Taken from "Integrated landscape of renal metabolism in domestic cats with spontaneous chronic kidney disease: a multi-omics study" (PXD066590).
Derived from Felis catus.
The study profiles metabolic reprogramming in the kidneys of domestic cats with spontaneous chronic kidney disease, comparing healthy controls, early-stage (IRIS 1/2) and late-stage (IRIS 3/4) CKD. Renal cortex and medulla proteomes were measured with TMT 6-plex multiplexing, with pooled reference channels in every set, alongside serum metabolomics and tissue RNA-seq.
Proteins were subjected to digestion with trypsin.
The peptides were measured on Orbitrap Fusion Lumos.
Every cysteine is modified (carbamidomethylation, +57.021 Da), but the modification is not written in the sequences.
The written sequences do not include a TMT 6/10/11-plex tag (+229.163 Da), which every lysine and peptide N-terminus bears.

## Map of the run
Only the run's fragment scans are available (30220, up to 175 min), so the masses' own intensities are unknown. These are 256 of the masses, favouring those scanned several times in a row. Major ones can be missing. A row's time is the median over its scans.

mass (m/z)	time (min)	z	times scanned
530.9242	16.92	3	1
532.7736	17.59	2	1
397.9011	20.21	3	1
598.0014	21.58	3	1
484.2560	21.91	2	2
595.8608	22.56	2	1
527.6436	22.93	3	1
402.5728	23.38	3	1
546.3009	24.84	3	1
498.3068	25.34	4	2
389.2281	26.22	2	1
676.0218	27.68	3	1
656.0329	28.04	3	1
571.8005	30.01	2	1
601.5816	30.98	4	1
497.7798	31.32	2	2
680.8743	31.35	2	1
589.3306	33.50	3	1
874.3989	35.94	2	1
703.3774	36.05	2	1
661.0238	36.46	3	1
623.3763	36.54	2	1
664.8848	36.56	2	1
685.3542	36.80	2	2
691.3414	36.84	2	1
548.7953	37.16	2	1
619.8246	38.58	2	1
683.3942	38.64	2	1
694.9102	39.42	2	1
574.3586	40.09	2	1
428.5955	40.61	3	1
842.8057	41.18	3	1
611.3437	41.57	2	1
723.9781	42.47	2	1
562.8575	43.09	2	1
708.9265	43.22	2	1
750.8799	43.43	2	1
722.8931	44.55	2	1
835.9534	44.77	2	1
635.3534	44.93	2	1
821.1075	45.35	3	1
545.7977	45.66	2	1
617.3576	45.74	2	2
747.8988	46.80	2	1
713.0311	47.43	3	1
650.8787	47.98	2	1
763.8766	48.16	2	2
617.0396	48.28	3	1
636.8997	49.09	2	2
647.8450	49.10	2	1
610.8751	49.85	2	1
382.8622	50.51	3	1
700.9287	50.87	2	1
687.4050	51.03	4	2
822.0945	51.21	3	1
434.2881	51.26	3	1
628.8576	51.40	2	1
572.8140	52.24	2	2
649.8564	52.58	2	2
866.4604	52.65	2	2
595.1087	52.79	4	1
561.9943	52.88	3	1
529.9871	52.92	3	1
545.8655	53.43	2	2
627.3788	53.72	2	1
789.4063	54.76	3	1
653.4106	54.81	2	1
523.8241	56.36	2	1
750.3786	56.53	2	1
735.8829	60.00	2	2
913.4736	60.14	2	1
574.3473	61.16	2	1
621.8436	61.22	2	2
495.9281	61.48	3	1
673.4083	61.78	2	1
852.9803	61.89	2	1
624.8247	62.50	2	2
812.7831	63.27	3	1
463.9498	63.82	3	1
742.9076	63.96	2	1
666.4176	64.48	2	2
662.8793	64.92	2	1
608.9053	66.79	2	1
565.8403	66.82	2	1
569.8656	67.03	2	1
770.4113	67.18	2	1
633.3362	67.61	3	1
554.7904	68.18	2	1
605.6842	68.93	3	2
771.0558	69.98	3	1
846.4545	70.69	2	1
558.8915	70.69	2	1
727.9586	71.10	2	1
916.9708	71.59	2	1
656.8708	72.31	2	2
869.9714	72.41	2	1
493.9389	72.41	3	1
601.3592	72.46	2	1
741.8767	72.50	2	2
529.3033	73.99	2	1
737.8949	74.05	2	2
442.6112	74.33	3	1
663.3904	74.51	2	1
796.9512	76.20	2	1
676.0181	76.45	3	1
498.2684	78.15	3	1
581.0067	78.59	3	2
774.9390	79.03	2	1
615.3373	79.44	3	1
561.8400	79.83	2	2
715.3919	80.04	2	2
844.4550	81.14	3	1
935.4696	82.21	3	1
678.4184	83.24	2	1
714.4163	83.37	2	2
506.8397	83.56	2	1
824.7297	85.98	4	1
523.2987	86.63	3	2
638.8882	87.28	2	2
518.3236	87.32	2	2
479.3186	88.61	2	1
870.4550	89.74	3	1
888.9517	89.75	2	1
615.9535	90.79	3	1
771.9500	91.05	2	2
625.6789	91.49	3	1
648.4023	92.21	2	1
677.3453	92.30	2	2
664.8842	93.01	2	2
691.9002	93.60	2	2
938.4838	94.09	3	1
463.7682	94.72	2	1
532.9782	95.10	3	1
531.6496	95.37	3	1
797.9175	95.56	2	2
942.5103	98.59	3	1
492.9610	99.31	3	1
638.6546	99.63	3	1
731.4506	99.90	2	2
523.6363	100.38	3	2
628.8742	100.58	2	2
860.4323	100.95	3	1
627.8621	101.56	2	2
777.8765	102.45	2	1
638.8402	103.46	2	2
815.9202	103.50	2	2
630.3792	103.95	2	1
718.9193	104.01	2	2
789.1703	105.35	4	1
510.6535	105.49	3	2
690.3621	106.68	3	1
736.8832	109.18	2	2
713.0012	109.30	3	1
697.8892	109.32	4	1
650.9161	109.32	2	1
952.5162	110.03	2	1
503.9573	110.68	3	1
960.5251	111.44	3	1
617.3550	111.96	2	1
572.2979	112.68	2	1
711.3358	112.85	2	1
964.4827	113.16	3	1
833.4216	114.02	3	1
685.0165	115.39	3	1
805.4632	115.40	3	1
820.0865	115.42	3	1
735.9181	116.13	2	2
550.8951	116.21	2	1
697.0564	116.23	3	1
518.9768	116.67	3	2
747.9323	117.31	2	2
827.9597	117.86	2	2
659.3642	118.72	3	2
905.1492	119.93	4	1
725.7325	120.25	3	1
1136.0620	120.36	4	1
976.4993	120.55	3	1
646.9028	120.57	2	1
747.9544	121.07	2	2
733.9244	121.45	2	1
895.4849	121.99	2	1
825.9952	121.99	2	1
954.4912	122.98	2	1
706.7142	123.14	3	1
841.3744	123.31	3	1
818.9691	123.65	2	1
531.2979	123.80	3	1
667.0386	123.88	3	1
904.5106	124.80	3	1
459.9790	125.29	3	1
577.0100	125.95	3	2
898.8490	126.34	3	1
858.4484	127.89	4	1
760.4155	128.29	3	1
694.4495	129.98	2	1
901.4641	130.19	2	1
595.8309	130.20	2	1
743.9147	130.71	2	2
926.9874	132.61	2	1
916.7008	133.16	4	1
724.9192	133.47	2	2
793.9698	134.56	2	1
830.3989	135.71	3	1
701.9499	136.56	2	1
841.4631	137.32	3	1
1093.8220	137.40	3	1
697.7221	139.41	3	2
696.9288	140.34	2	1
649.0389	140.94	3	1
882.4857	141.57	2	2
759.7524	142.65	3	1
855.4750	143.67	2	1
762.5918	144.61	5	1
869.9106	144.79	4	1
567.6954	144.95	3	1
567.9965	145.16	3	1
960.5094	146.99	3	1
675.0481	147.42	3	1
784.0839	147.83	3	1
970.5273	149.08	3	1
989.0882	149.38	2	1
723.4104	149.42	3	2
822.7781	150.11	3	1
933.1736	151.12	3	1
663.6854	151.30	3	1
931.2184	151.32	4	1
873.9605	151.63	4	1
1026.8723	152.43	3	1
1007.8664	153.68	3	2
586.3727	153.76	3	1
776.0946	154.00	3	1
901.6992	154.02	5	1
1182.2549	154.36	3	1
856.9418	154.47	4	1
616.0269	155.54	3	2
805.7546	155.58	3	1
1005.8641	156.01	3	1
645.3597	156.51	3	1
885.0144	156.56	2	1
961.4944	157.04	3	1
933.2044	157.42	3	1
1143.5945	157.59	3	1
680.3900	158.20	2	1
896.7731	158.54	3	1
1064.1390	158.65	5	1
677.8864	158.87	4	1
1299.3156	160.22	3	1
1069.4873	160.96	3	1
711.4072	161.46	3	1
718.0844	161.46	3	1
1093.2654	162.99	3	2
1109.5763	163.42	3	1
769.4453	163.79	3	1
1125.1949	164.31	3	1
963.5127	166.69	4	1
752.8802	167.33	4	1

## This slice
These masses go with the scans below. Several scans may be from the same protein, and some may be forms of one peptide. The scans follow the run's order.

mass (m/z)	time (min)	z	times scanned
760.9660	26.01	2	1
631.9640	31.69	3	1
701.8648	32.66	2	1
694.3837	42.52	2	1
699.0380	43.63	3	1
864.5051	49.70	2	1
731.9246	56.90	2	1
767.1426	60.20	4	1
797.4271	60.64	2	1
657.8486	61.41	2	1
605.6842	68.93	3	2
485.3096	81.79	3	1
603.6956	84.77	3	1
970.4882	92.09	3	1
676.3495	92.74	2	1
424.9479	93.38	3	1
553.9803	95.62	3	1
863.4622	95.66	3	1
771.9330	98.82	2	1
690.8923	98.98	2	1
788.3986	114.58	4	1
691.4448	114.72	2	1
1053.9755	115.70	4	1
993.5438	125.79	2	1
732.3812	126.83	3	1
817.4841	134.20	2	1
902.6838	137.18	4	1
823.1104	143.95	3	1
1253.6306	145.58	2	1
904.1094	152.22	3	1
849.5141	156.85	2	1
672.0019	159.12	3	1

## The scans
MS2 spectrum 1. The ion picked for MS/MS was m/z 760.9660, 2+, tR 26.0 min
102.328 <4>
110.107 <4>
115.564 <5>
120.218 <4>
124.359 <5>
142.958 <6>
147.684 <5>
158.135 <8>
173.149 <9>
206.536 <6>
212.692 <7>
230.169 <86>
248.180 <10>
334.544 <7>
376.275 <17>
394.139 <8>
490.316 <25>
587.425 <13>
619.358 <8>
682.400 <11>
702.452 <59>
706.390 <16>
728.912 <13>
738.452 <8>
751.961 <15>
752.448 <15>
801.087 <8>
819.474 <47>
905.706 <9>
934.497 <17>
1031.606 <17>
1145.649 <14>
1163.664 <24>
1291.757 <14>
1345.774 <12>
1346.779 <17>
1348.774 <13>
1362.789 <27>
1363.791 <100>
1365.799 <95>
Identified fragments: 230.169 [whole tag], 702.452 [b2], 819.474 [y5], 490.316 [y2], 376.275 [y1], 934.497 [y6], 1031.606 [b5], 706.390 [y4], 752.448 [prec-NH3(2+)], 751.961 [prec-H2O(2+)], 1145.649 [b6], 587.425 [b1], 619.358 [y3]
Call: KDISENK, probability 99%
Protein: Heat shock protein family A (Hsp70) member 8 (HSPA8, A0ABI7YYV4)

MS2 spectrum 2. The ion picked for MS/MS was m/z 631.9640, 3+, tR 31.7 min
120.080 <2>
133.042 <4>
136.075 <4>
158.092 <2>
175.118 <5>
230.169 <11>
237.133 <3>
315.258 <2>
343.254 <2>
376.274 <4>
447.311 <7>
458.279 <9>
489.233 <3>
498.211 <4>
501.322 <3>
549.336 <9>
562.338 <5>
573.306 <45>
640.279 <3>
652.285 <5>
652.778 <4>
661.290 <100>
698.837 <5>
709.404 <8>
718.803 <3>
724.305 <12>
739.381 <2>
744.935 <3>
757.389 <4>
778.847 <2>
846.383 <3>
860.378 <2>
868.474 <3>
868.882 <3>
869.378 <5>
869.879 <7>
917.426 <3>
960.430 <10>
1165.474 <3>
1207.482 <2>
Identified fragments: 661.290 [y10(2+)], 573.306 [b3], 724.305 [y5], 230.169 [whole tag], 960.430 [y7-NH3], 458.279 [b2], 175.118 [y1], 652.285 [y10-H2O(2+)], 698.837 [b10(2+)], 652.778 [y10-NH3(2+)], 133.042 [imm C(cam)], 136.075 [imm Y], 498.211 [y3], 757.389 [b5], 917.426 [b6], 489.233 [y7(2+)], 718.803 [y11(2+)], 778.847 [b11(2+)], 739.381 [b5-H2O], 860.378 [b12(2+)], 343.254 [b1], 158.092 [y1-NH3], 315.258 [a1]
Call: LDDPSCPRPECYR, probability 99%
Protein: protein-synthesizing GTPase (EIF2S3, A0ABI7Y8D6)

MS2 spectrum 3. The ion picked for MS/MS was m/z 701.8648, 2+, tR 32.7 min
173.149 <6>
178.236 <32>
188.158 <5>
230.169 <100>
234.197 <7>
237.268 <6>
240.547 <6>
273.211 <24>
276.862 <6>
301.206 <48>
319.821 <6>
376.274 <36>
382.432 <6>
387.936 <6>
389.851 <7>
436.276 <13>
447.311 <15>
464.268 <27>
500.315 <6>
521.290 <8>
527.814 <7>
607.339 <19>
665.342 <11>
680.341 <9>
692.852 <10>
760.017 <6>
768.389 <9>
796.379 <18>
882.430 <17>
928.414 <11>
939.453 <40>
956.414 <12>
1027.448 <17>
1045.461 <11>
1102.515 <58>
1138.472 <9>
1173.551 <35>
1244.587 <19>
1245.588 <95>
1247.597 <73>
Identified fragments: 230.169 [whole tag], 1102.515 [y8], 301.206 [b1], 939.453 [y7], 376.274 [y1], 464.268 [b2], 273.211 [a1], 607.339 [y3], 796.379 [b6], 1027.448 [b8], 882.430 [y6], 447.311 [y2], 436.276 [a2], 956.414 [b7], 665.342 [b5], 928.414 [a7], 692.852 [prec-H2O(2+)], 768.389 [a6], 521.290 [b3]
Call: AYGGSMCAK, probability 99%
Protein: Large ribosomal subunit protein eL34 (RPL34, A0ABI7XZ49)

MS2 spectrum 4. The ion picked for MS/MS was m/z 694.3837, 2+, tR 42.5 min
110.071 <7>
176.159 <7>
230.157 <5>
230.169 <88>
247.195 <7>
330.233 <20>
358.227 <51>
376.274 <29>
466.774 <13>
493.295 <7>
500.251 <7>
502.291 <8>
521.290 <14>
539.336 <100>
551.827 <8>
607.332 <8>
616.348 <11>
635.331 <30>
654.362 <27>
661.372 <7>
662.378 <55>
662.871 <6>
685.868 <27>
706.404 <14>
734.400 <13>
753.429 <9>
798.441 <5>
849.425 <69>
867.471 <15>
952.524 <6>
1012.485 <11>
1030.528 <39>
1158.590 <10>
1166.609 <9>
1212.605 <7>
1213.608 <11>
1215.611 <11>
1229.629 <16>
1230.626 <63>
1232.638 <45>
Identified fragments: 539.336 [y2], 230.169 [whole tag], 849.425 [b5], 358.227 [b1], 1030.528 [y6], 635.331 [b3], 376.274 [y1], 654.362 [y3], 685.868 [prec-NH3(2+)], 330.233 [a1], 867.471 [y5], 706.404 [a4], 521.290 [b2], 734.400 [b4], 1012.485 [b6], 753.429 [y4], 607.332 [a3], 493.295 [a2]
Call: QYNVDYK, probability 99%
Protein: COP9 signalosome complex subunit 4 (COPS4, A0ABI7Y5P5)

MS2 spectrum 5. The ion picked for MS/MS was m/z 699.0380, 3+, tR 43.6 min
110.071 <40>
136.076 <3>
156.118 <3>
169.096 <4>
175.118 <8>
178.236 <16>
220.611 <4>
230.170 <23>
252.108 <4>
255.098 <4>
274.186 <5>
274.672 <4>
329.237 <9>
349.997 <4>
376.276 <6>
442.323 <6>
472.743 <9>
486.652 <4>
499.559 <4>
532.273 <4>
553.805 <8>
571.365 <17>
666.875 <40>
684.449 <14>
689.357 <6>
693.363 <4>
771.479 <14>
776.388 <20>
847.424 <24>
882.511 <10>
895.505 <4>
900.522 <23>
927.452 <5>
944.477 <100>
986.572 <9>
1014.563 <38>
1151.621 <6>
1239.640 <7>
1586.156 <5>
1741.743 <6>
Identified fragments: 944.477 [y9], 110.071 [imm H], 1014.563 [b7], 847.424 [y8], 230.170 [whole tag], 900.522 [b6], 776.388 [y7], 571.365 [b3], 771.479 [b5], 684.449 [b4], 882.511 [b6-H2O], 329.237 [b1], 986.572 [a7], 472.743 [y9(2+)], 175.118 [y1], 442.323 [b2], 1151.621 [b8], 689.357 [y6], 274.186 [y2], 927.452 [y9-NH3], 693.363 [prec-NH3(3+)], 169.096 [PA internal], 252.108 [NH internal]
Call: VLELSENHPASGEQTVR, probability 99%
Protein: Platelet-derived growth factor receptor beta (PDGFRB, A0ABI7YSN9)

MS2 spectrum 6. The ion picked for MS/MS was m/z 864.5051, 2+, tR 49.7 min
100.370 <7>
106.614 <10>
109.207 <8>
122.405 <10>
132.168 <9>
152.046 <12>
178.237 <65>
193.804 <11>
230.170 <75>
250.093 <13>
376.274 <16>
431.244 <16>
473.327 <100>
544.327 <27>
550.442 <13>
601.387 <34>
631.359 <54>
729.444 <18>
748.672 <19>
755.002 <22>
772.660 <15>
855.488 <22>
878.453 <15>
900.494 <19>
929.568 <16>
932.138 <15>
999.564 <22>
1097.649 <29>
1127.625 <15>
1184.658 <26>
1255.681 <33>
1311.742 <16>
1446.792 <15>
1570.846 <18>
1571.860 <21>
Identified fragments: 473.327 [y2], 230.170 [whole tag], 631.359 [b5], 601.387 [y4], 1255.681 [b12], 1097.649 [y9], 544.327 [b4], 999.564 [b9], 900.494 [b8], 729.444 [y5], 376.274 [y1], 929.568 [y7], 431.244 [b3], 1127.625 [b10]
Call: SGGLSPATVQGAPK, probability 99%
Protein: WASH complex subunit 1 (WASHC1, A0ABI7Z118)

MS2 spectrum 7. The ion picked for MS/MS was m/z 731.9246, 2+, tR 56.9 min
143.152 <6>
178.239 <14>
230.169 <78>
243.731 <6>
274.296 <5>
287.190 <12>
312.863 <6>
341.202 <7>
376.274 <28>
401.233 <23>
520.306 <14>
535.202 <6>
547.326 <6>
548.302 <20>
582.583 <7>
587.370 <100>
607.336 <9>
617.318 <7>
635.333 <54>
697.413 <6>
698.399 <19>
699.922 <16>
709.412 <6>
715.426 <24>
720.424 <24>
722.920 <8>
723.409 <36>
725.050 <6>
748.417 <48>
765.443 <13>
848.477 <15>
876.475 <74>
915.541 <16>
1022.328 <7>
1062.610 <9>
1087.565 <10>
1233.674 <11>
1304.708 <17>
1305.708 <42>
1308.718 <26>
Identified fragments: 587.370 [y3], 230.169 [whole tag], 876.475 [b6], 635.333 [b4], 748.417 [b5], 723.409 [prec-NH3(2+)], 376.274 [y1], 715.426 [y4], 720.424 [a5], 401.233 [b2], 548.302 [b3], 698.399 [y4-NH3], 915.541 [y6], 848.477 [a6], 520.306 [a3], 287.190 [b1], 1087.565 [b8], 607.336 [a4], 1062.610 [y7], 722.920 [prec-H2O(2+)], 617.318 [b4-H2O], 697.413 [y4-H2O]
Call: GNFSIQPNK, probability 99%
Protein: NADH-cytochrome b5 reductase (CYB5R1, A0ABI7XJ57)

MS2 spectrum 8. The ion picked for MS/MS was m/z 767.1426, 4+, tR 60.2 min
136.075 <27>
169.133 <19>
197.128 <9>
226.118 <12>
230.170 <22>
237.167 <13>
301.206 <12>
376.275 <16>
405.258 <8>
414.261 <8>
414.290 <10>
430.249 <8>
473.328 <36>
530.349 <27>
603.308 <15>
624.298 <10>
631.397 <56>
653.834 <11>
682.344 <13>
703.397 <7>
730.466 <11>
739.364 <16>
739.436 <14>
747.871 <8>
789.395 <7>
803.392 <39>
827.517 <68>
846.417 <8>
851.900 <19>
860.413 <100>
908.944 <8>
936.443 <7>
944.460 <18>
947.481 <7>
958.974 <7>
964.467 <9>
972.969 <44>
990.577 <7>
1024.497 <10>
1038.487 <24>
Identified fragments: 860.413 [b14(2+)], 827.517 [y6], 631.397 [y4], 972.969 [b17(2+)], 803.392 [b13(2+)], 473.328 [y2], 530.349 [y3], 136.075 [imm Y], 1038.487 [b18(2+)], 230.170 [whole tag], 851.900 [b14-NH3(2+)], 169.133 [PV-CO internal], 944.460 [b16(2+)], 376.275 [y1], 739.364 [b12(2+)], 603.308 [b9(2+)], 237.167 [y2(2+)], 682.344 [b11(2+)], 226.118 [PAG internal], 653.834 [b10(2+)], 730.466 [y5], 197.128 [PV internal], 414.261 [y6(2+)], 405.258 [y6-H2O(2+)], 908.944 [b15(2+)], 990.577 [y7], 947.481 [b6-NH3]
Call: REQGYTPSGTGNQNPAGMYPVTGPK, probability 99%
Protein: LIM zinc-binding domain-containing protein (LPP, A0ABI8AAJ6)

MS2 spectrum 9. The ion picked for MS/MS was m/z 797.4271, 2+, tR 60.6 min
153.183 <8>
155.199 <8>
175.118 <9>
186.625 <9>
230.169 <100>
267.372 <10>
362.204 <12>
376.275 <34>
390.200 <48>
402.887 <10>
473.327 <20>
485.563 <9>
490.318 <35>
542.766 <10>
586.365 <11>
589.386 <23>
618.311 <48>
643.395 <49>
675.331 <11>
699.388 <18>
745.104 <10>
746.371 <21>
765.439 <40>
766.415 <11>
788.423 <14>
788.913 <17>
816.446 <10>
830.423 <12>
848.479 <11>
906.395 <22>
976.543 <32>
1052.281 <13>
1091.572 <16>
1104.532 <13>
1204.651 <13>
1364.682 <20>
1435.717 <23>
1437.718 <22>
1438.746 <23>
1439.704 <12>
Identified fragments: 230.169 [whole tag], 390.200 [b1], 618.311 [b3], 490.318 [y2], 376.275 [y1], 976.543 [y7], 589.386 [y3], 906.395 [b6], 746.371 [b5], 788.913 [prec-NH3(2+)], 1091.572 [y8], 788.423 [prec-H2O(2+)], 1204.651 [y9], 1104.532 [b8], 362.204 [a1], 675.331 [b4], 848.479 [y5]
Call: CLDGACVVNK, probability 99%
Protein: EGF-like domain-containing protein (LRP1, A0ABI7YCZ1)

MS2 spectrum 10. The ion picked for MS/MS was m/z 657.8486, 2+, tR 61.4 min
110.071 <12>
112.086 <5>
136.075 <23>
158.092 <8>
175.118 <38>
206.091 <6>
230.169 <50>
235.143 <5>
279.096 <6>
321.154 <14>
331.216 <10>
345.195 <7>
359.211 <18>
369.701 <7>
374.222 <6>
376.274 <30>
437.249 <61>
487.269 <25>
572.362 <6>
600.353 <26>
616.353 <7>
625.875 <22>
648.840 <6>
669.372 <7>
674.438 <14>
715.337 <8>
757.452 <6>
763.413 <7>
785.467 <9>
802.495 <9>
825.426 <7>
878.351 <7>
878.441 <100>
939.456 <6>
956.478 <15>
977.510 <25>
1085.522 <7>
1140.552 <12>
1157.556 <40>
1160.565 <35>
Identified fragments: 878.441 [b5], 437.249 [y3], 230.169 [whole tag], 175.118 [y1], 600.353 [b3], 487.269 [b2], 977.510 [b6], 136.075 [imm Y], 359.211 [b1], 956.478 [y7], 321.154 [y2-NH3], 331.216 [a1], 158.092 [y1-NH3], 715.337 [y5], 763.413 [b4], 572.362 [a3], 939.456 [y7-NH3], 648.840 [prec-H2O(2+)], 279.096 [YD internal], 112.086 [imm R-NH3]
Call: EQIYDVYR, probability 99%
Protein: RNA helicase (EIF4A3, A0ABI7Z4L7)

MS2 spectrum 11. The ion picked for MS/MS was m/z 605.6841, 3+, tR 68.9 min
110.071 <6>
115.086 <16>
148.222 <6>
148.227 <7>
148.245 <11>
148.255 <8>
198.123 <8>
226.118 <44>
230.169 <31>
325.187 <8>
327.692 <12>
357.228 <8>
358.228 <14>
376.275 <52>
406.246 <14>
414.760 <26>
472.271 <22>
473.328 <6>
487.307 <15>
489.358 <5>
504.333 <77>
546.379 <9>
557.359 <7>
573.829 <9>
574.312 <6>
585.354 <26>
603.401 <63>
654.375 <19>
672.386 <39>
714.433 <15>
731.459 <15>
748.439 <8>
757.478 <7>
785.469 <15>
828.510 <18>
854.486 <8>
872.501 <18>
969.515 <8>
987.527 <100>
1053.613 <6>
Identified fragments: 987.527 [b7], 504.333 [y2], 603.401 [y3], 376.275 [y1], 226.118 [PQ internal], 672.386 [b4], 230.169 [whole tag], 585.354 [b3], 414.760 [y5(2+)], 472.271 [b2], 654.375 [b4-H2O], 872.501 [b6], 828.510 [y5], 714.433 [y4-NH3], 731.459 [y4], 785.469 [b5], 487.307 [y2-NH3], 358.228 [b1], 406.246 [y5-NH3(2+)], 325.187 [PQV internal], 969.515 [b7-H2O], 854.486 [b6-H2O], 198.123 [PQ-CO internal], 557.359 [a3], 757.478 [a5]
Call: QNLSLSDPQVQK, probability 99%
Protein: Cystatin E/M (CST6, A0ABI8AIL8)

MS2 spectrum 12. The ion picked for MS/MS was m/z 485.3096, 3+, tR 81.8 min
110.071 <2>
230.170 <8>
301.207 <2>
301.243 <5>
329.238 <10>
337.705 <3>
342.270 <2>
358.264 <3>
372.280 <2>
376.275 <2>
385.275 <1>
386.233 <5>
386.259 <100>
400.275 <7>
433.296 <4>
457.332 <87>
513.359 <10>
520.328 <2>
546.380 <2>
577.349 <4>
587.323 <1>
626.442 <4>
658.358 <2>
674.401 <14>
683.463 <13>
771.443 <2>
Identified fragments: 674.401 [y5], 683.463 [b5], 513.359 [b3], 230.170 [whole tag], 400.275 [b2], 386.233 [y6(2+)], 433.296 [y2], 577.349 [y4], 626.442 [b4], 337.705 [y5(2+)], 358.264 [y1-H2O], 301.207 [b1], 520.328 [y3], 376.275 [y1], 372.280 [a2]
Call: AVILGPPGSGK, probability 99%
Protein: Adenylate kinase 4, mitochondrial (AK4, A0ABI7YM48)

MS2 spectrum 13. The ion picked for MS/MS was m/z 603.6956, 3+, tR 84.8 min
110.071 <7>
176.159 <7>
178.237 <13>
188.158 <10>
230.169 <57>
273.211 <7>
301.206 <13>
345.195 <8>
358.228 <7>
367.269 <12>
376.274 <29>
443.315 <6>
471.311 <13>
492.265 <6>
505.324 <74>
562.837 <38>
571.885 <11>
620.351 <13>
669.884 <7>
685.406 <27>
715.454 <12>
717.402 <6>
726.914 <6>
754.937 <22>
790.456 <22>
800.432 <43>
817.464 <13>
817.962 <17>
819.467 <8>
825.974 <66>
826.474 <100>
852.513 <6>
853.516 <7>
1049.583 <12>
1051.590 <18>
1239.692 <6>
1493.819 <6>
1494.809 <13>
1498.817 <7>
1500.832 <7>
Identified fragments: 505.324 [y4(2+)], 230.169 [whole tag], 800.432 [b6], 562.837 [y5(2+)], 376.274 [y1], 685.406 [b5], 754.937 [y9(2+)], 620.351 [y6(2+)], 471.311 [b3], 301.206 [b1], 367.269 [y2(2+)], 358.228 [b2], 669.884 [y7(2+)], 273.211 [a1], 1239.692 [y6], 443.315 [a3], 717.402 [b9(2+)]
Call: AGLVDDFEKK, probability 99%
Protein: ATP synthase peripheral stalk subunit d, mitochondrial (ATP5PD, A0ABI8AL43)

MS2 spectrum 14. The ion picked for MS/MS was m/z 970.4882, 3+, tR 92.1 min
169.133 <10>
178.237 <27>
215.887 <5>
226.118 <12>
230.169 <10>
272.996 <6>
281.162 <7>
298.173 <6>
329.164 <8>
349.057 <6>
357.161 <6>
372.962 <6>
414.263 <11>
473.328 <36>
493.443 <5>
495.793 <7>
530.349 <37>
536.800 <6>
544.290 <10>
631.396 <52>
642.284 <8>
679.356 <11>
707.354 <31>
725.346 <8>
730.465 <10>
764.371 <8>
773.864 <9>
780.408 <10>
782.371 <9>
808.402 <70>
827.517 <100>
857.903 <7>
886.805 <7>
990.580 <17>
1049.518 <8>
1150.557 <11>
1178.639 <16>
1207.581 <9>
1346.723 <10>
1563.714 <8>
Against scan 8, the neutral mass is about 156.10 Da lighter. Shared peaks include scan 8's y2, y3, y4, y5, y6, y6(2+) and y7.
Identified fragments: 827.517 [y6], 808.402 [b5], 631.396 [y4], 530.349 [y3], 473.328 [y2], 707.354 [b4], 990.580 [y7], 1178.639 [y9], 226.118 [PAG internal], 1150.557 [b9], 414.263 [y6(2+)], 679.356 [a4], 730.465 [y5], 230.169 [whole tag], 1346.723 [y11], 544.290 [b3], 780.408 [a5], 1207.581 [b10], 1563.714 [b13], 495.793 [y7(2+)], 298.173 [PVT internal], 357.161 [PAGM internal]
Call: EQGYTPSGTGNQNPAGMYPVTGPK, probability 99%
Protein: LIM zinc-binding domain-containing protein (LPP, A0ABI8AAJ6)

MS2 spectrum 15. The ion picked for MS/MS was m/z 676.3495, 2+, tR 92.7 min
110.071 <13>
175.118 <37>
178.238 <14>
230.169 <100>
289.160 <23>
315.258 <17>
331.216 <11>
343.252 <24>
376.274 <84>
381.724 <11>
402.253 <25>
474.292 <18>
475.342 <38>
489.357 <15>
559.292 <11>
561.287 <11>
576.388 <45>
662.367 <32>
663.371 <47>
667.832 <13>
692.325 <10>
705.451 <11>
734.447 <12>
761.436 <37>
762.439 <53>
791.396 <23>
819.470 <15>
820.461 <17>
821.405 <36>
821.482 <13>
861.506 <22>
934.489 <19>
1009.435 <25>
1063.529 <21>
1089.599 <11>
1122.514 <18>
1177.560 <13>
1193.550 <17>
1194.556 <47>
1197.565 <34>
Identified fragments: 230.169 [whole tag], 175.118 [y1], 821.405 [b5], 1009.435 [y8], 343.252 [b1], 289.160 [y2], 1063.529 [b7], 934.489 [b6], 474.292 [b2], 315.258 [a1], 667.832 [prec-NH3(2+)]
Call: LMMSELENR, probability 99%
Protein: Adenylate kinase 4, mitochondrial (AK4, A0ABI7YM48)
Likely interfering peptide: TAPYVVTGSVDQTVK [z=3] - 376.274 [y1], 402.253 [b2], 475.342 [y2], 576.388 [y3], 662.367 [b4], 761.436 [b5], 819.470 [y5]

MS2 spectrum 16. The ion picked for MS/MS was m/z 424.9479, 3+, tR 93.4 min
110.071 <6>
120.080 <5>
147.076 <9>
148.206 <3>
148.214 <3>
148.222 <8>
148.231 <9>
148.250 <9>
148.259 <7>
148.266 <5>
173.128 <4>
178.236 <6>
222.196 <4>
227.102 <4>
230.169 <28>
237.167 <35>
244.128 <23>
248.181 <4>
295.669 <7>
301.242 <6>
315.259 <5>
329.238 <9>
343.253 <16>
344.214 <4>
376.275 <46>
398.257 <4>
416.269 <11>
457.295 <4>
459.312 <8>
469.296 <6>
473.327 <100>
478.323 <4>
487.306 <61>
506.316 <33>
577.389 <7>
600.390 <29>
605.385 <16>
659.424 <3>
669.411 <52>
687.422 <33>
Identified fragments: 473.327 [y2], 487.306 [b3], 669.411 [b5-H2O], 376.275 [y1], 237.167 [y2(2+)], 687.422 [b5], 600.390 [b4], 230.169 [whole tag], 416.269 [b2], 329.238 [b1], 459.312 [a3], 469.296 [b3-H2O], 301.242 [a1], 398.257 [b2-H2O], 659.424 [a5]
Call: VSAISLPK, probability 99%
Protein: trypsin (LOC101085453, A0ABI7Z157)

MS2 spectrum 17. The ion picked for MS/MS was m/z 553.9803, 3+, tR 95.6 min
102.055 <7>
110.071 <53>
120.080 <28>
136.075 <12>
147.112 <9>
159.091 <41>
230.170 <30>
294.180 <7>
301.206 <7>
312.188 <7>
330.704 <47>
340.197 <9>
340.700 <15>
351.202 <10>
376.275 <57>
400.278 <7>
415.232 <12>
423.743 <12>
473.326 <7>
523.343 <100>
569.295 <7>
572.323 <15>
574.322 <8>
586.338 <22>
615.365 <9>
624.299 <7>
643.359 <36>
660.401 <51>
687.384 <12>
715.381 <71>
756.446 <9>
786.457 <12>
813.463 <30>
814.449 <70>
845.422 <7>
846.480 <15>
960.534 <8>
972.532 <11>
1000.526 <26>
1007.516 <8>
Identified fragments: 523.343 [y2], 715.381 [b5], 814.449 [b6], 376.275 [y1], 110.071 [imm H], 660.401 [y3], 330.704 [y3(2+)], 159.091 [imm W], 230.170 [whole tag], 120.080 [imm F], 1000.526 [b7], 586.338 [b4], 846.480 [y4], 786.457 [a6], 423.743 [y4(2+)], 687.384 [a5], 415.232 [y4-NH3(2+)], 972.532 [a7], 569.295 [b8(2+)], 400.278 [b2], 301.206 [b1], 102.055 [imm E]
Call: AVGEEVWHFK, probability 99%
Protein: Neural cell adhesion molecule 1 (NCAM1, Q5G7G8)

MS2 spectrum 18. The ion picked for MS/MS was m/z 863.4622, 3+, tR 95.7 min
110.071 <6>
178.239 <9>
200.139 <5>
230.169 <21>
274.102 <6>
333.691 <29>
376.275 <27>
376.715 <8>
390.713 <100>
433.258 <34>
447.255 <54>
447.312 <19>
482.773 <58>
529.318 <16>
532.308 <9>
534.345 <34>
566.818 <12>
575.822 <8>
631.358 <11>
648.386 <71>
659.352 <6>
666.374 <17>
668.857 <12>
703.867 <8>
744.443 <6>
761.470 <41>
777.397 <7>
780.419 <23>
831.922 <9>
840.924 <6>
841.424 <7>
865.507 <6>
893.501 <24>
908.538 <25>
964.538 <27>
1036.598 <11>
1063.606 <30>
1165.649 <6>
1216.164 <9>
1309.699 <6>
Identified fragments: 390.713 [b5(2+)], 648.386 [y4], 482.773 [b7(2+)], 447.255 [b6(2+)], 761.470 [y5], 534.345 [y3], 1063.606 [b8], 333.691 [b4(2+)], 376.275 [y1], 964.538 [b7], 908.538 [y6], 893.501 [b6], 780.419 [b5], 230.169 [whole tag], 447.312 [y2], 666.374 [b4], 529.318 [b3], 668.857 [b11(2+)], 566.818 [b9-H2O(2+)], 631.358 [y4-NH3], 1036.598 [y7], 532.308 [b8(2+)], 831.922 [b14-H2O(2+)], 575.822 [b9(2+)], 841.424 [b14(2+) isotope], 110.071 [imm H], 744.443 [y5-NH3], 274.102 [SEG internal], 1309.699 [y10], 1165.649 [y8], 865.507 [a6], 840.924 [b14(2+)]
Call: LGEHNIAVSEGSEQFINSAK, probability 99%
Protein: trypsin (LOC101085453, A0ABI7Z157)

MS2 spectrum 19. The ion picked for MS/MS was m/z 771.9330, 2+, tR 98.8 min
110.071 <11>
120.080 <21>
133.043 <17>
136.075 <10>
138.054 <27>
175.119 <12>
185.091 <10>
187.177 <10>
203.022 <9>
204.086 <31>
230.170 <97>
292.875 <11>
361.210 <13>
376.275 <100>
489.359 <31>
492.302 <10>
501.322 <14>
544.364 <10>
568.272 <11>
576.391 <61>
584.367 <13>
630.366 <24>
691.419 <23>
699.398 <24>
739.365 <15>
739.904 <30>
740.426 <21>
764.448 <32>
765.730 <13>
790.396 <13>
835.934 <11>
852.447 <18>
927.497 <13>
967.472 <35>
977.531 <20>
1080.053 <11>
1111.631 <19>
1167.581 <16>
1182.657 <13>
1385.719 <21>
Identified fragments: 376.275 [y1], 230.170 [whole tag], 576.391 [y3], 967.472 [b6], 489.359 [y2], 691.419 [y4], 852.447 [b5], 1167.581 [b8], 739.365 [b4], 1182.657 [y8], 361.210 [b1], 136.075 [imm Y]
Call: MSQYLN(deam)SLK, probability 99%
Protein: NADH-cytochrome b5 reductase (CYB5R1, A0ABI7XJ57)

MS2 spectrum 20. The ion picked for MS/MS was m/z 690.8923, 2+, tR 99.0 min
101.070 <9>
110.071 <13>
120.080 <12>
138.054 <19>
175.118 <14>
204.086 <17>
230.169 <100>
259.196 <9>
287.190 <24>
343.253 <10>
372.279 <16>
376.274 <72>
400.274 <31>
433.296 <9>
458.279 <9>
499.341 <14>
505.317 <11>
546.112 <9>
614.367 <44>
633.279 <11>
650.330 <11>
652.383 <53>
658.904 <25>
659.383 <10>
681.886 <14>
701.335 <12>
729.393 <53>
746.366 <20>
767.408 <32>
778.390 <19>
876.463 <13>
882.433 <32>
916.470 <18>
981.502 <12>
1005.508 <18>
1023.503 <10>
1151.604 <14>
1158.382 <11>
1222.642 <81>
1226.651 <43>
Identified fragments: 230.169 [whole tag], 376.274 [y1], 729.393 [b5], 652.383 [y3], 614.367 [b4], 882.433 [y5], 767.408 [y4], 400.274 [b2], 287.190 [b1], 1005.508 [b7], 372.279 [a2], 681.886 [prec-H2O(2+)], 499.341 [b3], 876.463 [b6], 981.502 [y6], 120.080 [imm F], 505.317 [y2], 259.196 [a1]
Call: GLVDDFEK, probability 99%
Protein: ATP synthase peripheral stalk subunit d, mitochondrial (ATP5PD, A0ABI8AL43)

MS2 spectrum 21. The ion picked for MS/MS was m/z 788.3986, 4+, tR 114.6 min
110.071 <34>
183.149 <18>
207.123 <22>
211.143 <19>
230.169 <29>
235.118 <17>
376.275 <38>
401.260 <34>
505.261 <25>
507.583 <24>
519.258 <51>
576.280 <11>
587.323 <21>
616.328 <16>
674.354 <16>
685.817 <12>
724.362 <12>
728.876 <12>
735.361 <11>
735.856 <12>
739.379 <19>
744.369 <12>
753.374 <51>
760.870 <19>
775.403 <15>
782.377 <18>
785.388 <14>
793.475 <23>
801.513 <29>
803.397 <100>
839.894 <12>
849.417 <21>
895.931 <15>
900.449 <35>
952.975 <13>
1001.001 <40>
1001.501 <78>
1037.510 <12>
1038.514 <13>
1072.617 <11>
Identified fragments: 803.397 [b5], 1001.501 [y16(2+) isotope], 519.258 [b7(2+)], 1001.001 [y16(2+)], 900.449 [b6], 110.071 [imm H], 401.260 [y5(2+)], 801.513 [y5], 230.169 [whole tag], 207.123 [PH-CO internal], 587.323 [b3], 211.143 [IP internal], 183.149 [IP-CO internal], 235.118 [PH internal], 616.328 [y9(2+)], 674.354 [b4], 895.931 [y14(2+)], 775.403 [a5], 785.388 [b5-H2O], 1038.514 [b7 isotope], 1037.510 [b7], 724.362 [y11(2+)]
Call: IEDSEPHIPLIDDTDAEDDAPTKR, probability 90%
Protein: Calcium-transporting ATPase (ATP2B1, A0ABI7X6X9)

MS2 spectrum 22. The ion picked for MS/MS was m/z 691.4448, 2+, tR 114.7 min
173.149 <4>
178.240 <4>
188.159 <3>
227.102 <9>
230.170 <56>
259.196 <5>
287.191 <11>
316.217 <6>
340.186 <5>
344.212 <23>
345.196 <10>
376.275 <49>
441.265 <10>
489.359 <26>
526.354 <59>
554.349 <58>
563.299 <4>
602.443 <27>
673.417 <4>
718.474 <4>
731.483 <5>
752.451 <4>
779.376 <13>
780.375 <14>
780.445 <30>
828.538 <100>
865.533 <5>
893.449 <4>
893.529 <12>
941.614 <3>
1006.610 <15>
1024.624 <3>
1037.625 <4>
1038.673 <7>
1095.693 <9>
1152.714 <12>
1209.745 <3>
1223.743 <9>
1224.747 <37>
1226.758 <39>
Identified fragments: 828.538 [y5], 526.354 [a4], 554.349 [b4], 230.170 [whole tag], 376.275 [y1], 780.445 [b6], 602.443 [y3], 489.359 [y2], 344.212 [b2], 1006.610 [b8], 893.529 [b7], 287.191 [b1], 441.265 [b3], 1095.693 [y8], 227.102 [PE internal], 1038.673 [y7], 316.217 [a2], 259.196 [a1], 340.186 [IPE internal], 865.533 [a7], 731.483 [y4], 752.451 [a6], 941.614 [y6]
Call: GGPIPEILK, probability 99%
Protein: Cathepsin D (A0ABI7W5T3)

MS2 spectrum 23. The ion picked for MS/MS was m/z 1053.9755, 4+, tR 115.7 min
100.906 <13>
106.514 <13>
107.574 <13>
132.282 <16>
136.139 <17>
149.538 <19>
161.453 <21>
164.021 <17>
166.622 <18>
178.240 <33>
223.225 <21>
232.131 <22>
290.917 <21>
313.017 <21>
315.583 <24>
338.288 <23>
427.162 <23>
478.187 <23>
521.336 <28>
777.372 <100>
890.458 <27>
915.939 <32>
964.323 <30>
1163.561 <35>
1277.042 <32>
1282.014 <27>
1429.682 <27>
Identified fragments: 777.372 [y7], 1163.561 [y10], 915.939 [b14(2+)], 890.458 [y8]
Call: VYDESIQLDHEGTNPCSVNNGDCSQLCLPTSESTR as its M+1 isotope, probability 55% or something else, probability 45%
Protein: EGF-like domain-containing protein (LRP1, A0ABI7YCZ1), if the peptide is right

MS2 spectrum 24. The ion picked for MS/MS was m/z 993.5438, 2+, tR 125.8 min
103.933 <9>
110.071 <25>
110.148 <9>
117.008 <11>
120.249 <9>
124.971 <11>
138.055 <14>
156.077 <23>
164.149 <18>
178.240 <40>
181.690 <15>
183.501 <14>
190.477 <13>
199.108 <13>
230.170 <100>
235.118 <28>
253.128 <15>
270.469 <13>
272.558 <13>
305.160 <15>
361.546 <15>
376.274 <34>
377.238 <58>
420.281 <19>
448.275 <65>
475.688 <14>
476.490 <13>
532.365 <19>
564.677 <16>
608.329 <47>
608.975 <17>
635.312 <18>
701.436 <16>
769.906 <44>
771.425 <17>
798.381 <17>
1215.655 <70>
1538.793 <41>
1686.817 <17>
Identified fragments: 230.170 [whole tag], 1215.655 [y9], 448.275 [b2], 377.238 [b1], 608.329 [y9(2+)], 769.906 [y12(2+)], 1538.793 [y12], 376.274 [y1], 532.365 [y3], 420.281 [a2], 771.425 [b5]
Call: FAPPEPPESWSGVK, probability 90%
Protein: Carboxylic ester hydrolase (CES2, A0ABI7W7D5)

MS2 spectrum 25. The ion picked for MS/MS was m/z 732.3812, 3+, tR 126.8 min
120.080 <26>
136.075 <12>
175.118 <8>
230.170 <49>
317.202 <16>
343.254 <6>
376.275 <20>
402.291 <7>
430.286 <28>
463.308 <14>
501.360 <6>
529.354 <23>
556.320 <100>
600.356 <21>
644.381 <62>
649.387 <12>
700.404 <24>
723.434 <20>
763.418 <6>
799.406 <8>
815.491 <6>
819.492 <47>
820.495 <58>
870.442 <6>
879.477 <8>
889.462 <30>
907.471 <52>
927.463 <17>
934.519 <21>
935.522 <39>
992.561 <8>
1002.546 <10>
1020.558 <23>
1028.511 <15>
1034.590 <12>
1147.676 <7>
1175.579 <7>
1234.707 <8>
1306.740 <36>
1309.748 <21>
Identified fragments: 556.320 [y5], 907.471 [b6], 230.170 [whole tag], 889.462 [b6-H2O], 120.080 [imm F], 1020.558 [b7], 600.356 [b3], 927.463 [y9], 1028.511 [y10], 136.075 [imm Y], 1002.546 [b7-H2O], 799.406 [y7], 175.118 [y1], 879.477 [a6], 992.561 [a7], 1175.579 [y11], 343.254 [b1], 763.418 [b4], 870.442 [y8]
Call: LQEYGSIFTGAQDPGVQR, probability 99%
Protein: WASH complex subunit 1 (WASHC1, A0ABI7Z118)

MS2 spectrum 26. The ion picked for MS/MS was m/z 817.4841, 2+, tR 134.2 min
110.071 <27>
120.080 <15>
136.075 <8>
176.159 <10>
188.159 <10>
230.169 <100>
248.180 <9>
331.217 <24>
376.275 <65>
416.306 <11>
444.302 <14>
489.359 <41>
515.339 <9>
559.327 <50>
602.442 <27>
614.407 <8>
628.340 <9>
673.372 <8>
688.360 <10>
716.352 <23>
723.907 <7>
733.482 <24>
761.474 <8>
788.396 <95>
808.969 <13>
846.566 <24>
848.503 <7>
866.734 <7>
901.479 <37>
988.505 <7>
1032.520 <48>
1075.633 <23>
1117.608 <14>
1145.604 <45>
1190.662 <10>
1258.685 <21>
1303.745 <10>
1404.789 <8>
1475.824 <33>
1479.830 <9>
Identified fragments: 230.169 [whole tag], 788.396 [b5], 376.275 [y1], 559.327 [b3], 1032.520 [b7], 1145.604 [b8], 489.359 [y2], 901.479 [b6], 602.442 [y3], 331.217 [b1], 733.482 [y4], 846.566 [y5], 1075.633 [y7], 1258.685 [b9], 444.302 [b2], 1117.608 [a8], 808.969 [prec-NH3(2+)], 416.306 [a2], 1303.745 [y9], 1190.662 [y8], 673.372 [b4]
Call: TIDNDIMLIK, probability 50% or TLDNDIMLIK, probability 50%
These differ only by I and L, which have the same mass.
Protein: trypsin (LOC101085453, A0ABI7Z157)

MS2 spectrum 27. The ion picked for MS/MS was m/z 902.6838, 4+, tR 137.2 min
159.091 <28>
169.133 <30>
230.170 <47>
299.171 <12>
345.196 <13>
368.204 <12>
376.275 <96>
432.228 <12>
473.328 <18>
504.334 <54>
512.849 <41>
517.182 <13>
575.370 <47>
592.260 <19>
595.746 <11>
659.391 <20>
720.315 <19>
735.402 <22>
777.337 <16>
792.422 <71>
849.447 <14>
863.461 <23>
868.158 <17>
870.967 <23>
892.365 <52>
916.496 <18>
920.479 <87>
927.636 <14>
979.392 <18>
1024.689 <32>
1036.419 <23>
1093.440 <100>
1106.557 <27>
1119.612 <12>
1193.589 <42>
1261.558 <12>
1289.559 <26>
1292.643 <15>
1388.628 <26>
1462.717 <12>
Identified fragments: 1093.440 [b9], 376.275 [y1], 920.479 [y7], 792.422 [y5], 504.334 [y2], 892.365 [b6], 230.170 [whole tag], 575.370 [y3], 1193.589 [y9], 159.091 [imm W], 1106.557 [y8], 1388.628 [b12], 1289.559 [b11], 863.461 [y6], 1036.419 [b8], 735.402 [y4], 592.260 [b3], 720.315 [b4], 979.392 [b7], 777.337 [b5], 517.182 [CNNQ internal], 345.196 [b1], 299.171 [LQG internal], 432.228 [b2], 1261.558 [a11], 368.204 [y4(2+)]
Call: DSCQGDSGGPVVCNNQLQGIVSWGAGCAQK, probability 99%
Protein: trypsin (LOC101085453, A0ABI7Z157)

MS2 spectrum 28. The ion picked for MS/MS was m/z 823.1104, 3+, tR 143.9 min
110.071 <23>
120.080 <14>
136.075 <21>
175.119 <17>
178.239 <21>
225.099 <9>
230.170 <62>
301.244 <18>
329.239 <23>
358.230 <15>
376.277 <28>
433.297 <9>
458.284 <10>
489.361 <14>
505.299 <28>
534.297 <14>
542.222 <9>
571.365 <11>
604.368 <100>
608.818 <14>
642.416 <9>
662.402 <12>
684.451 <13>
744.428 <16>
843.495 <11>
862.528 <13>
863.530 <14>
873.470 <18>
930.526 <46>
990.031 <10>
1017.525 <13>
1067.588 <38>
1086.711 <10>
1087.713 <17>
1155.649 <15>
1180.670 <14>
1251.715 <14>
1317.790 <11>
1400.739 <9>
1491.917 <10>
Identified fragments: 604.368 [b3], 230.170 [whole tag], 930.526 [y8], 1067.588 [y9], 505.299 [b2], 110.071 [imm H], 873.470 [b6], 175.119 [y1], 744.428 [y6], 358.230 [b1], 120.080 [imm F], 1180.670 [y10], 534.297 [y9(2+)], 1251.715 [y11], 1017.525 [b8], 843.495 [y7], 1400.739 [b12], 542.222 [PGDGSQ internal], 225.099 [HS internal]
Call: QFVPGDGSQAALHSVVEELVR, probability 99%
Protein: cysteine--tRNA ligase (CARS2, A0ABI7WHH2)

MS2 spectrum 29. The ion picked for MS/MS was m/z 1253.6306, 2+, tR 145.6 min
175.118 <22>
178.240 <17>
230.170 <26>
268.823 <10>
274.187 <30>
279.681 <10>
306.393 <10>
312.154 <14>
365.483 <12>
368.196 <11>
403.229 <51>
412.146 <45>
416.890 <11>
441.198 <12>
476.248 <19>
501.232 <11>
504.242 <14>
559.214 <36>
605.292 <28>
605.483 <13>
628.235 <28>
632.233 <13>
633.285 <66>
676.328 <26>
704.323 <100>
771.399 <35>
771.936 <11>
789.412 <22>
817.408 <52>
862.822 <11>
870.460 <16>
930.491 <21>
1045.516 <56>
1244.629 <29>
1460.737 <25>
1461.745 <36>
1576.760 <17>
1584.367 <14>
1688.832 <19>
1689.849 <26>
Identified fragments: 704.323 [b5], 633.285 [b4], 1045.516 [b8], 817.408 [b6], 403.229 [y3], 1461.745 [y14 isotope], 771.399 [y7], 274.187 [y2], 605.292 [a4], 676.328 [a5], 230.170 [whole tag], 1460.737 [y14], 175.118 [y1], 789.412 [a6], 930.491 [b7], 476.248 [a3], 870.460 [y8], 504.242 [b3], 312.154 [PVD internal], 441.198 [PVDE internal], 501.232 [y4-NH3]
Call: GGCEAILDTGTSLMVGPVDEVR as its M+1 isotope, probability 99%
Protein: Cathepsin D (A0ABI7W5T3)

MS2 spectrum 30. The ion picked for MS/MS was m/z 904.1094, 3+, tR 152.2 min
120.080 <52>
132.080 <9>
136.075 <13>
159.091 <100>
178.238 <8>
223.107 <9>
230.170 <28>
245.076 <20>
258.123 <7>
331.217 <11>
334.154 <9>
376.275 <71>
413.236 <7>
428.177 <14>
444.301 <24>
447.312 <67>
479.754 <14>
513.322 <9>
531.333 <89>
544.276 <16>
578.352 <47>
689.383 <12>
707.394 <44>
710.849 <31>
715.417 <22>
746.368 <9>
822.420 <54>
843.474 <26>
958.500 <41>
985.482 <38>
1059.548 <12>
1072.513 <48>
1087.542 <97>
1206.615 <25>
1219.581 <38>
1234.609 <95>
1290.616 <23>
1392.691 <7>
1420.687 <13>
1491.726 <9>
Identified fragments: 159.091 [imm W], 1087.542 [b8], 1234.609 [b9], 531.333 [b3], 376.275 [y1], 447.312 [y2], 822.420 [y5], 120.080 [imm F], 1072.513 [y7], 578.352 [y3], 707.394 [y4], 958.500 [b7], 985.482 [y6], 1219.581 [y8], 230.170 [whole tag], 843.474 [b6], 1206.615 [a9], 444.301 [b2], 1290.616 [y9], 715.417 [b5], 245.076 [DE internal], 428.177 [PSQD internal], 136.075 [imm Y], 1420.687 [b10], 689.383 [y4-H2O], 1059.548 [a8], 331.217 [b1], 1491.726 [b11], 513.322 [b3-H2O], 334.154 [FW internal], 1392.691 [a10], 258.123 [WA internal]
Call: TLSPSQDEFWAFSYDEMAK, probability 99%
Protein: Lipase A, lysosomal acid type (LIPA, A0ABI7WC50)

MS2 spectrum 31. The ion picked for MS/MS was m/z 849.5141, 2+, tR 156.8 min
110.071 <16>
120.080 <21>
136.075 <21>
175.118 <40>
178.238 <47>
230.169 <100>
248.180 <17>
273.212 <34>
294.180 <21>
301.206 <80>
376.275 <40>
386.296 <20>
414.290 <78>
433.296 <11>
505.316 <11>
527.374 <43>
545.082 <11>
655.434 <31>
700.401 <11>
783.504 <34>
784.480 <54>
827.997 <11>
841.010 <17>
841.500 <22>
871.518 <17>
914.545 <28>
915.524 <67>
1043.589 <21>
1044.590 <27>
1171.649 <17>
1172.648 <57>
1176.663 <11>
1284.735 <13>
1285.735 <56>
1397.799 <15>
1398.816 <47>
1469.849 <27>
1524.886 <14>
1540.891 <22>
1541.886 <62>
Identified fragments: 230.169 [whole tag], 301.206 [b1], 414.290 [b2], 915.524 [b6], 784.480 [b5], 527.374 [b3], 175.118 [y1], 783.504 [y7], 273.212 [a1], 655.434 [b4], 914.545 [y8], 1043.589 [y9], 386.296 [a2], 1171.649 [y10], 1284.735 [y11]
Call: ALLQEMPLTALLR, probability 99%
Protein: TROVE domain-containing protein (RO60, A0ABI7Y3N1)

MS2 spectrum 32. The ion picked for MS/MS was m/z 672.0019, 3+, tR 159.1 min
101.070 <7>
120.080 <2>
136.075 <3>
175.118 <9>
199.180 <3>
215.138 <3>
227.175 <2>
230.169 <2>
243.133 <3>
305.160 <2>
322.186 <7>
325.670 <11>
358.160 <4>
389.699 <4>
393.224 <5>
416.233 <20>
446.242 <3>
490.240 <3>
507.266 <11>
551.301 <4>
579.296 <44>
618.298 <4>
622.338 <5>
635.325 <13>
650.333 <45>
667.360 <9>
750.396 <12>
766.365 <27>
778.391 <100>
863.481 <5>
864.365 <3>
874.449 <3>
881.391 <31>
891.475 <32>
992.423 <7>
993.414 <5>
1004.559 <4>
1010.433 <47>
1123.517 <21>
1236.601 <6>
Identified fragments: 778.391 [b5], 1010.433 [y8], 650.333 [b4], 579.296 [b3], 891.475 [b6], 881.391 [y7], 766.365 [y6], 1123.517 [y9], 416.233 [b2], 635.325 [y5], 750.396 [a5], 507.266 [y4], 175.118 [y1], 101.070 [imm Q], 992.423 [y8-H2O], 322.186 [y2], 1236.601 [y10], 622.338 [a4], 993.414 [y8-NH3], 393.224 [y3], 863.481 [a6], 618.298 [y5-NH3], 358.160 [LED internal], 1004.559 [b7], 551.301 [a3], 243.133 [LE internal], 199.180 [LL-CO internal], 215.138 [LE-CO internal], 490.240 [y4-NH3], 874.449 [b6-NH3], 864.365 [y7-NH3], 136.075 [imm Y], 120.080 [imm F], 305.160 [y2-NH3], 227.175 [LL internal], 230.169 [whole tag]
Call: ADYAQLLEDMQNAFR, probability 99%
Protein: V-type proton ATPase catalytic subunit A (ATP6V1A, A0ABI7XGE4)

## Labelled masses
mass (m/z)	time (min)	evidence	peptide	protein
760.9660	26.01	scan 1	KDISENK	HSPA8
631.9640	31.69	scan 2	LDDPSCPRPECYR	EIF2S3
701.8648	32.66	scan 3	AYGGSMCAK	RPL34
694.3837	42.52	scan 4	QYNVDYK	COPS4
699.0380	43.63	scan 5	VLELSENHPASGEQTVR	PDGFRB
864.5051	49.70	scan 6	SGGLSPATVQGAPK	WASHC1
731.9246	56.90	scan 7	GNFSIQPNK	CYB5R1
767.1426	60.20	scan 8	REQGYTPSGTGNQNPAGMYPVTGPK	LPP
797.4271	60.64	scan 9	CLDGACVVNK	LRP1
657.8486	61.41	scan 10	EQIYDVYR	EIF4A3
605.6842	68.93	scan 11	QNLSLSDPQVQK	CST6
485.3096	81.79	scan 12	AVILGPPGSGK	AK4
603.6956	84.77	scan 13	AGLVDDFEKK	ATP5PD
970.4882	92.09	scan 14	EQGYTPSGTGNQNPAGMYPVTGPK	LPP
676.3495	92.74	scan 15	LMMSELENR	AK4
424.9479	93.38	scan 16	VSAISLPK	trypsin (A0ABI7Z157)
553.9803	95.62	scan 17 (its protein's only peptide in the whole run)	AVGEEVWHFK	NCAM1 (rests on one peptide)
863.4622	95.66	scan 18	LGEHNIAVSEGSEQFINSAK	trypsin (A0ABI7Z157)
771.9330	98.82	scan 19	MSQYLN(deam)SLK	CYB5R1
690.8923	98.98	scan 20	GLVDDFEK	ATP5PD
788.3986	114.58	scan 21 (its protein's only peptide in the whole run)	IEDSEPHIPLIDDTDAEDDAPTKR	ATP2B1 (rests on one peptide)
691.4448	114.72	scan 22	GGPIPEILK	Cathepsin D (A0ABI7W5T3)
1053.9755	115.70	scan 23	VYDESIQLDHEGTNPCSVNNGDCSQLCLPTSESTR as its M+1 isotope (uncertain)	LRP1, if the peptide is right
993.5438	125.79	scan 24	FAPPEPPESWSGVK	CES2
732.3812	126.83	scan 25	LQEYGSIFTGAQDPGVQR	WASHC1
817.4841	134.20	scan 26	TIDNDIMLIK (I or L uncertain)	trypsin (A0ABI7Z157)
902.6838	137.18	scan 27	DSCQGDSGGPVVCNNQLQGIVSWGAGCAQK	trypsin (A0ABI7Z157)
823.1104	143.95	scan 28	QFVPGDGSQAALHSVVEELVR	CARS2
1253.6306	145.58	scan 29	GGCEAILDTGTSLMVGPVDEVR as its M+1 isotope	Cathepsin D (A0ABI7W5T3)
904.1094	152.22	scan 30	TLSPSQDEFWAFSYDEMAK	LIPA
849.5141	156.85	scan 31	ALLQEMPLTALLR	RO60
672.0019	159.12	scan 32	ADYAQLLEDMQNAFR	ATP6V1A

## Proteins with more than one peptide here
- Scans 6 and 25: 2 peptides of WASH complex subunit 1 (WASHC1, A0ABI7Z118). These scans cover residues 138-155 and 382-395 of its 509 residues.
- Scans 7 and 19: 2 peptides of NADH-cytochrome b5 reductase (CYB5R1, A0ABI7XJ57). These scans cover residues 131-139 and 159-167 of its 305 residues.
- Scans 8 and 14: 2 peptides of LIM zinc-binding domain-containing protein (LPP, A0ABI8AAJ6). These scans cover residues 353-377 of its 637 residues.
- Scans 12 and 15: 2 peptides of Adenylate kinase 4, mitochondrial (AK4, A0ABI7YM48). These scans cover residues 8-18 and 72-80 of its 223 residues.
- Scans 13 and 20: 2 peptides of ATP synthase peripheral stalk subunit d, mitochondrial (ATP5PD, A0ABI8AL43). These scans cover residues 94-103 of its 191 residues.
- Scans 16, 18, 26 and 27: 4 peptides of trypsin (LOC101085453, A0ABI7Z157). These scans cover residues 73-92, 103-112, 123-130 and 194-223 of its 246 residues.
- Scans 22 and 29: 2 peptides of Cathepsin D (A0ABI7W5T3). These scans cover residues 65-73 and 285-306 of its 409 residues.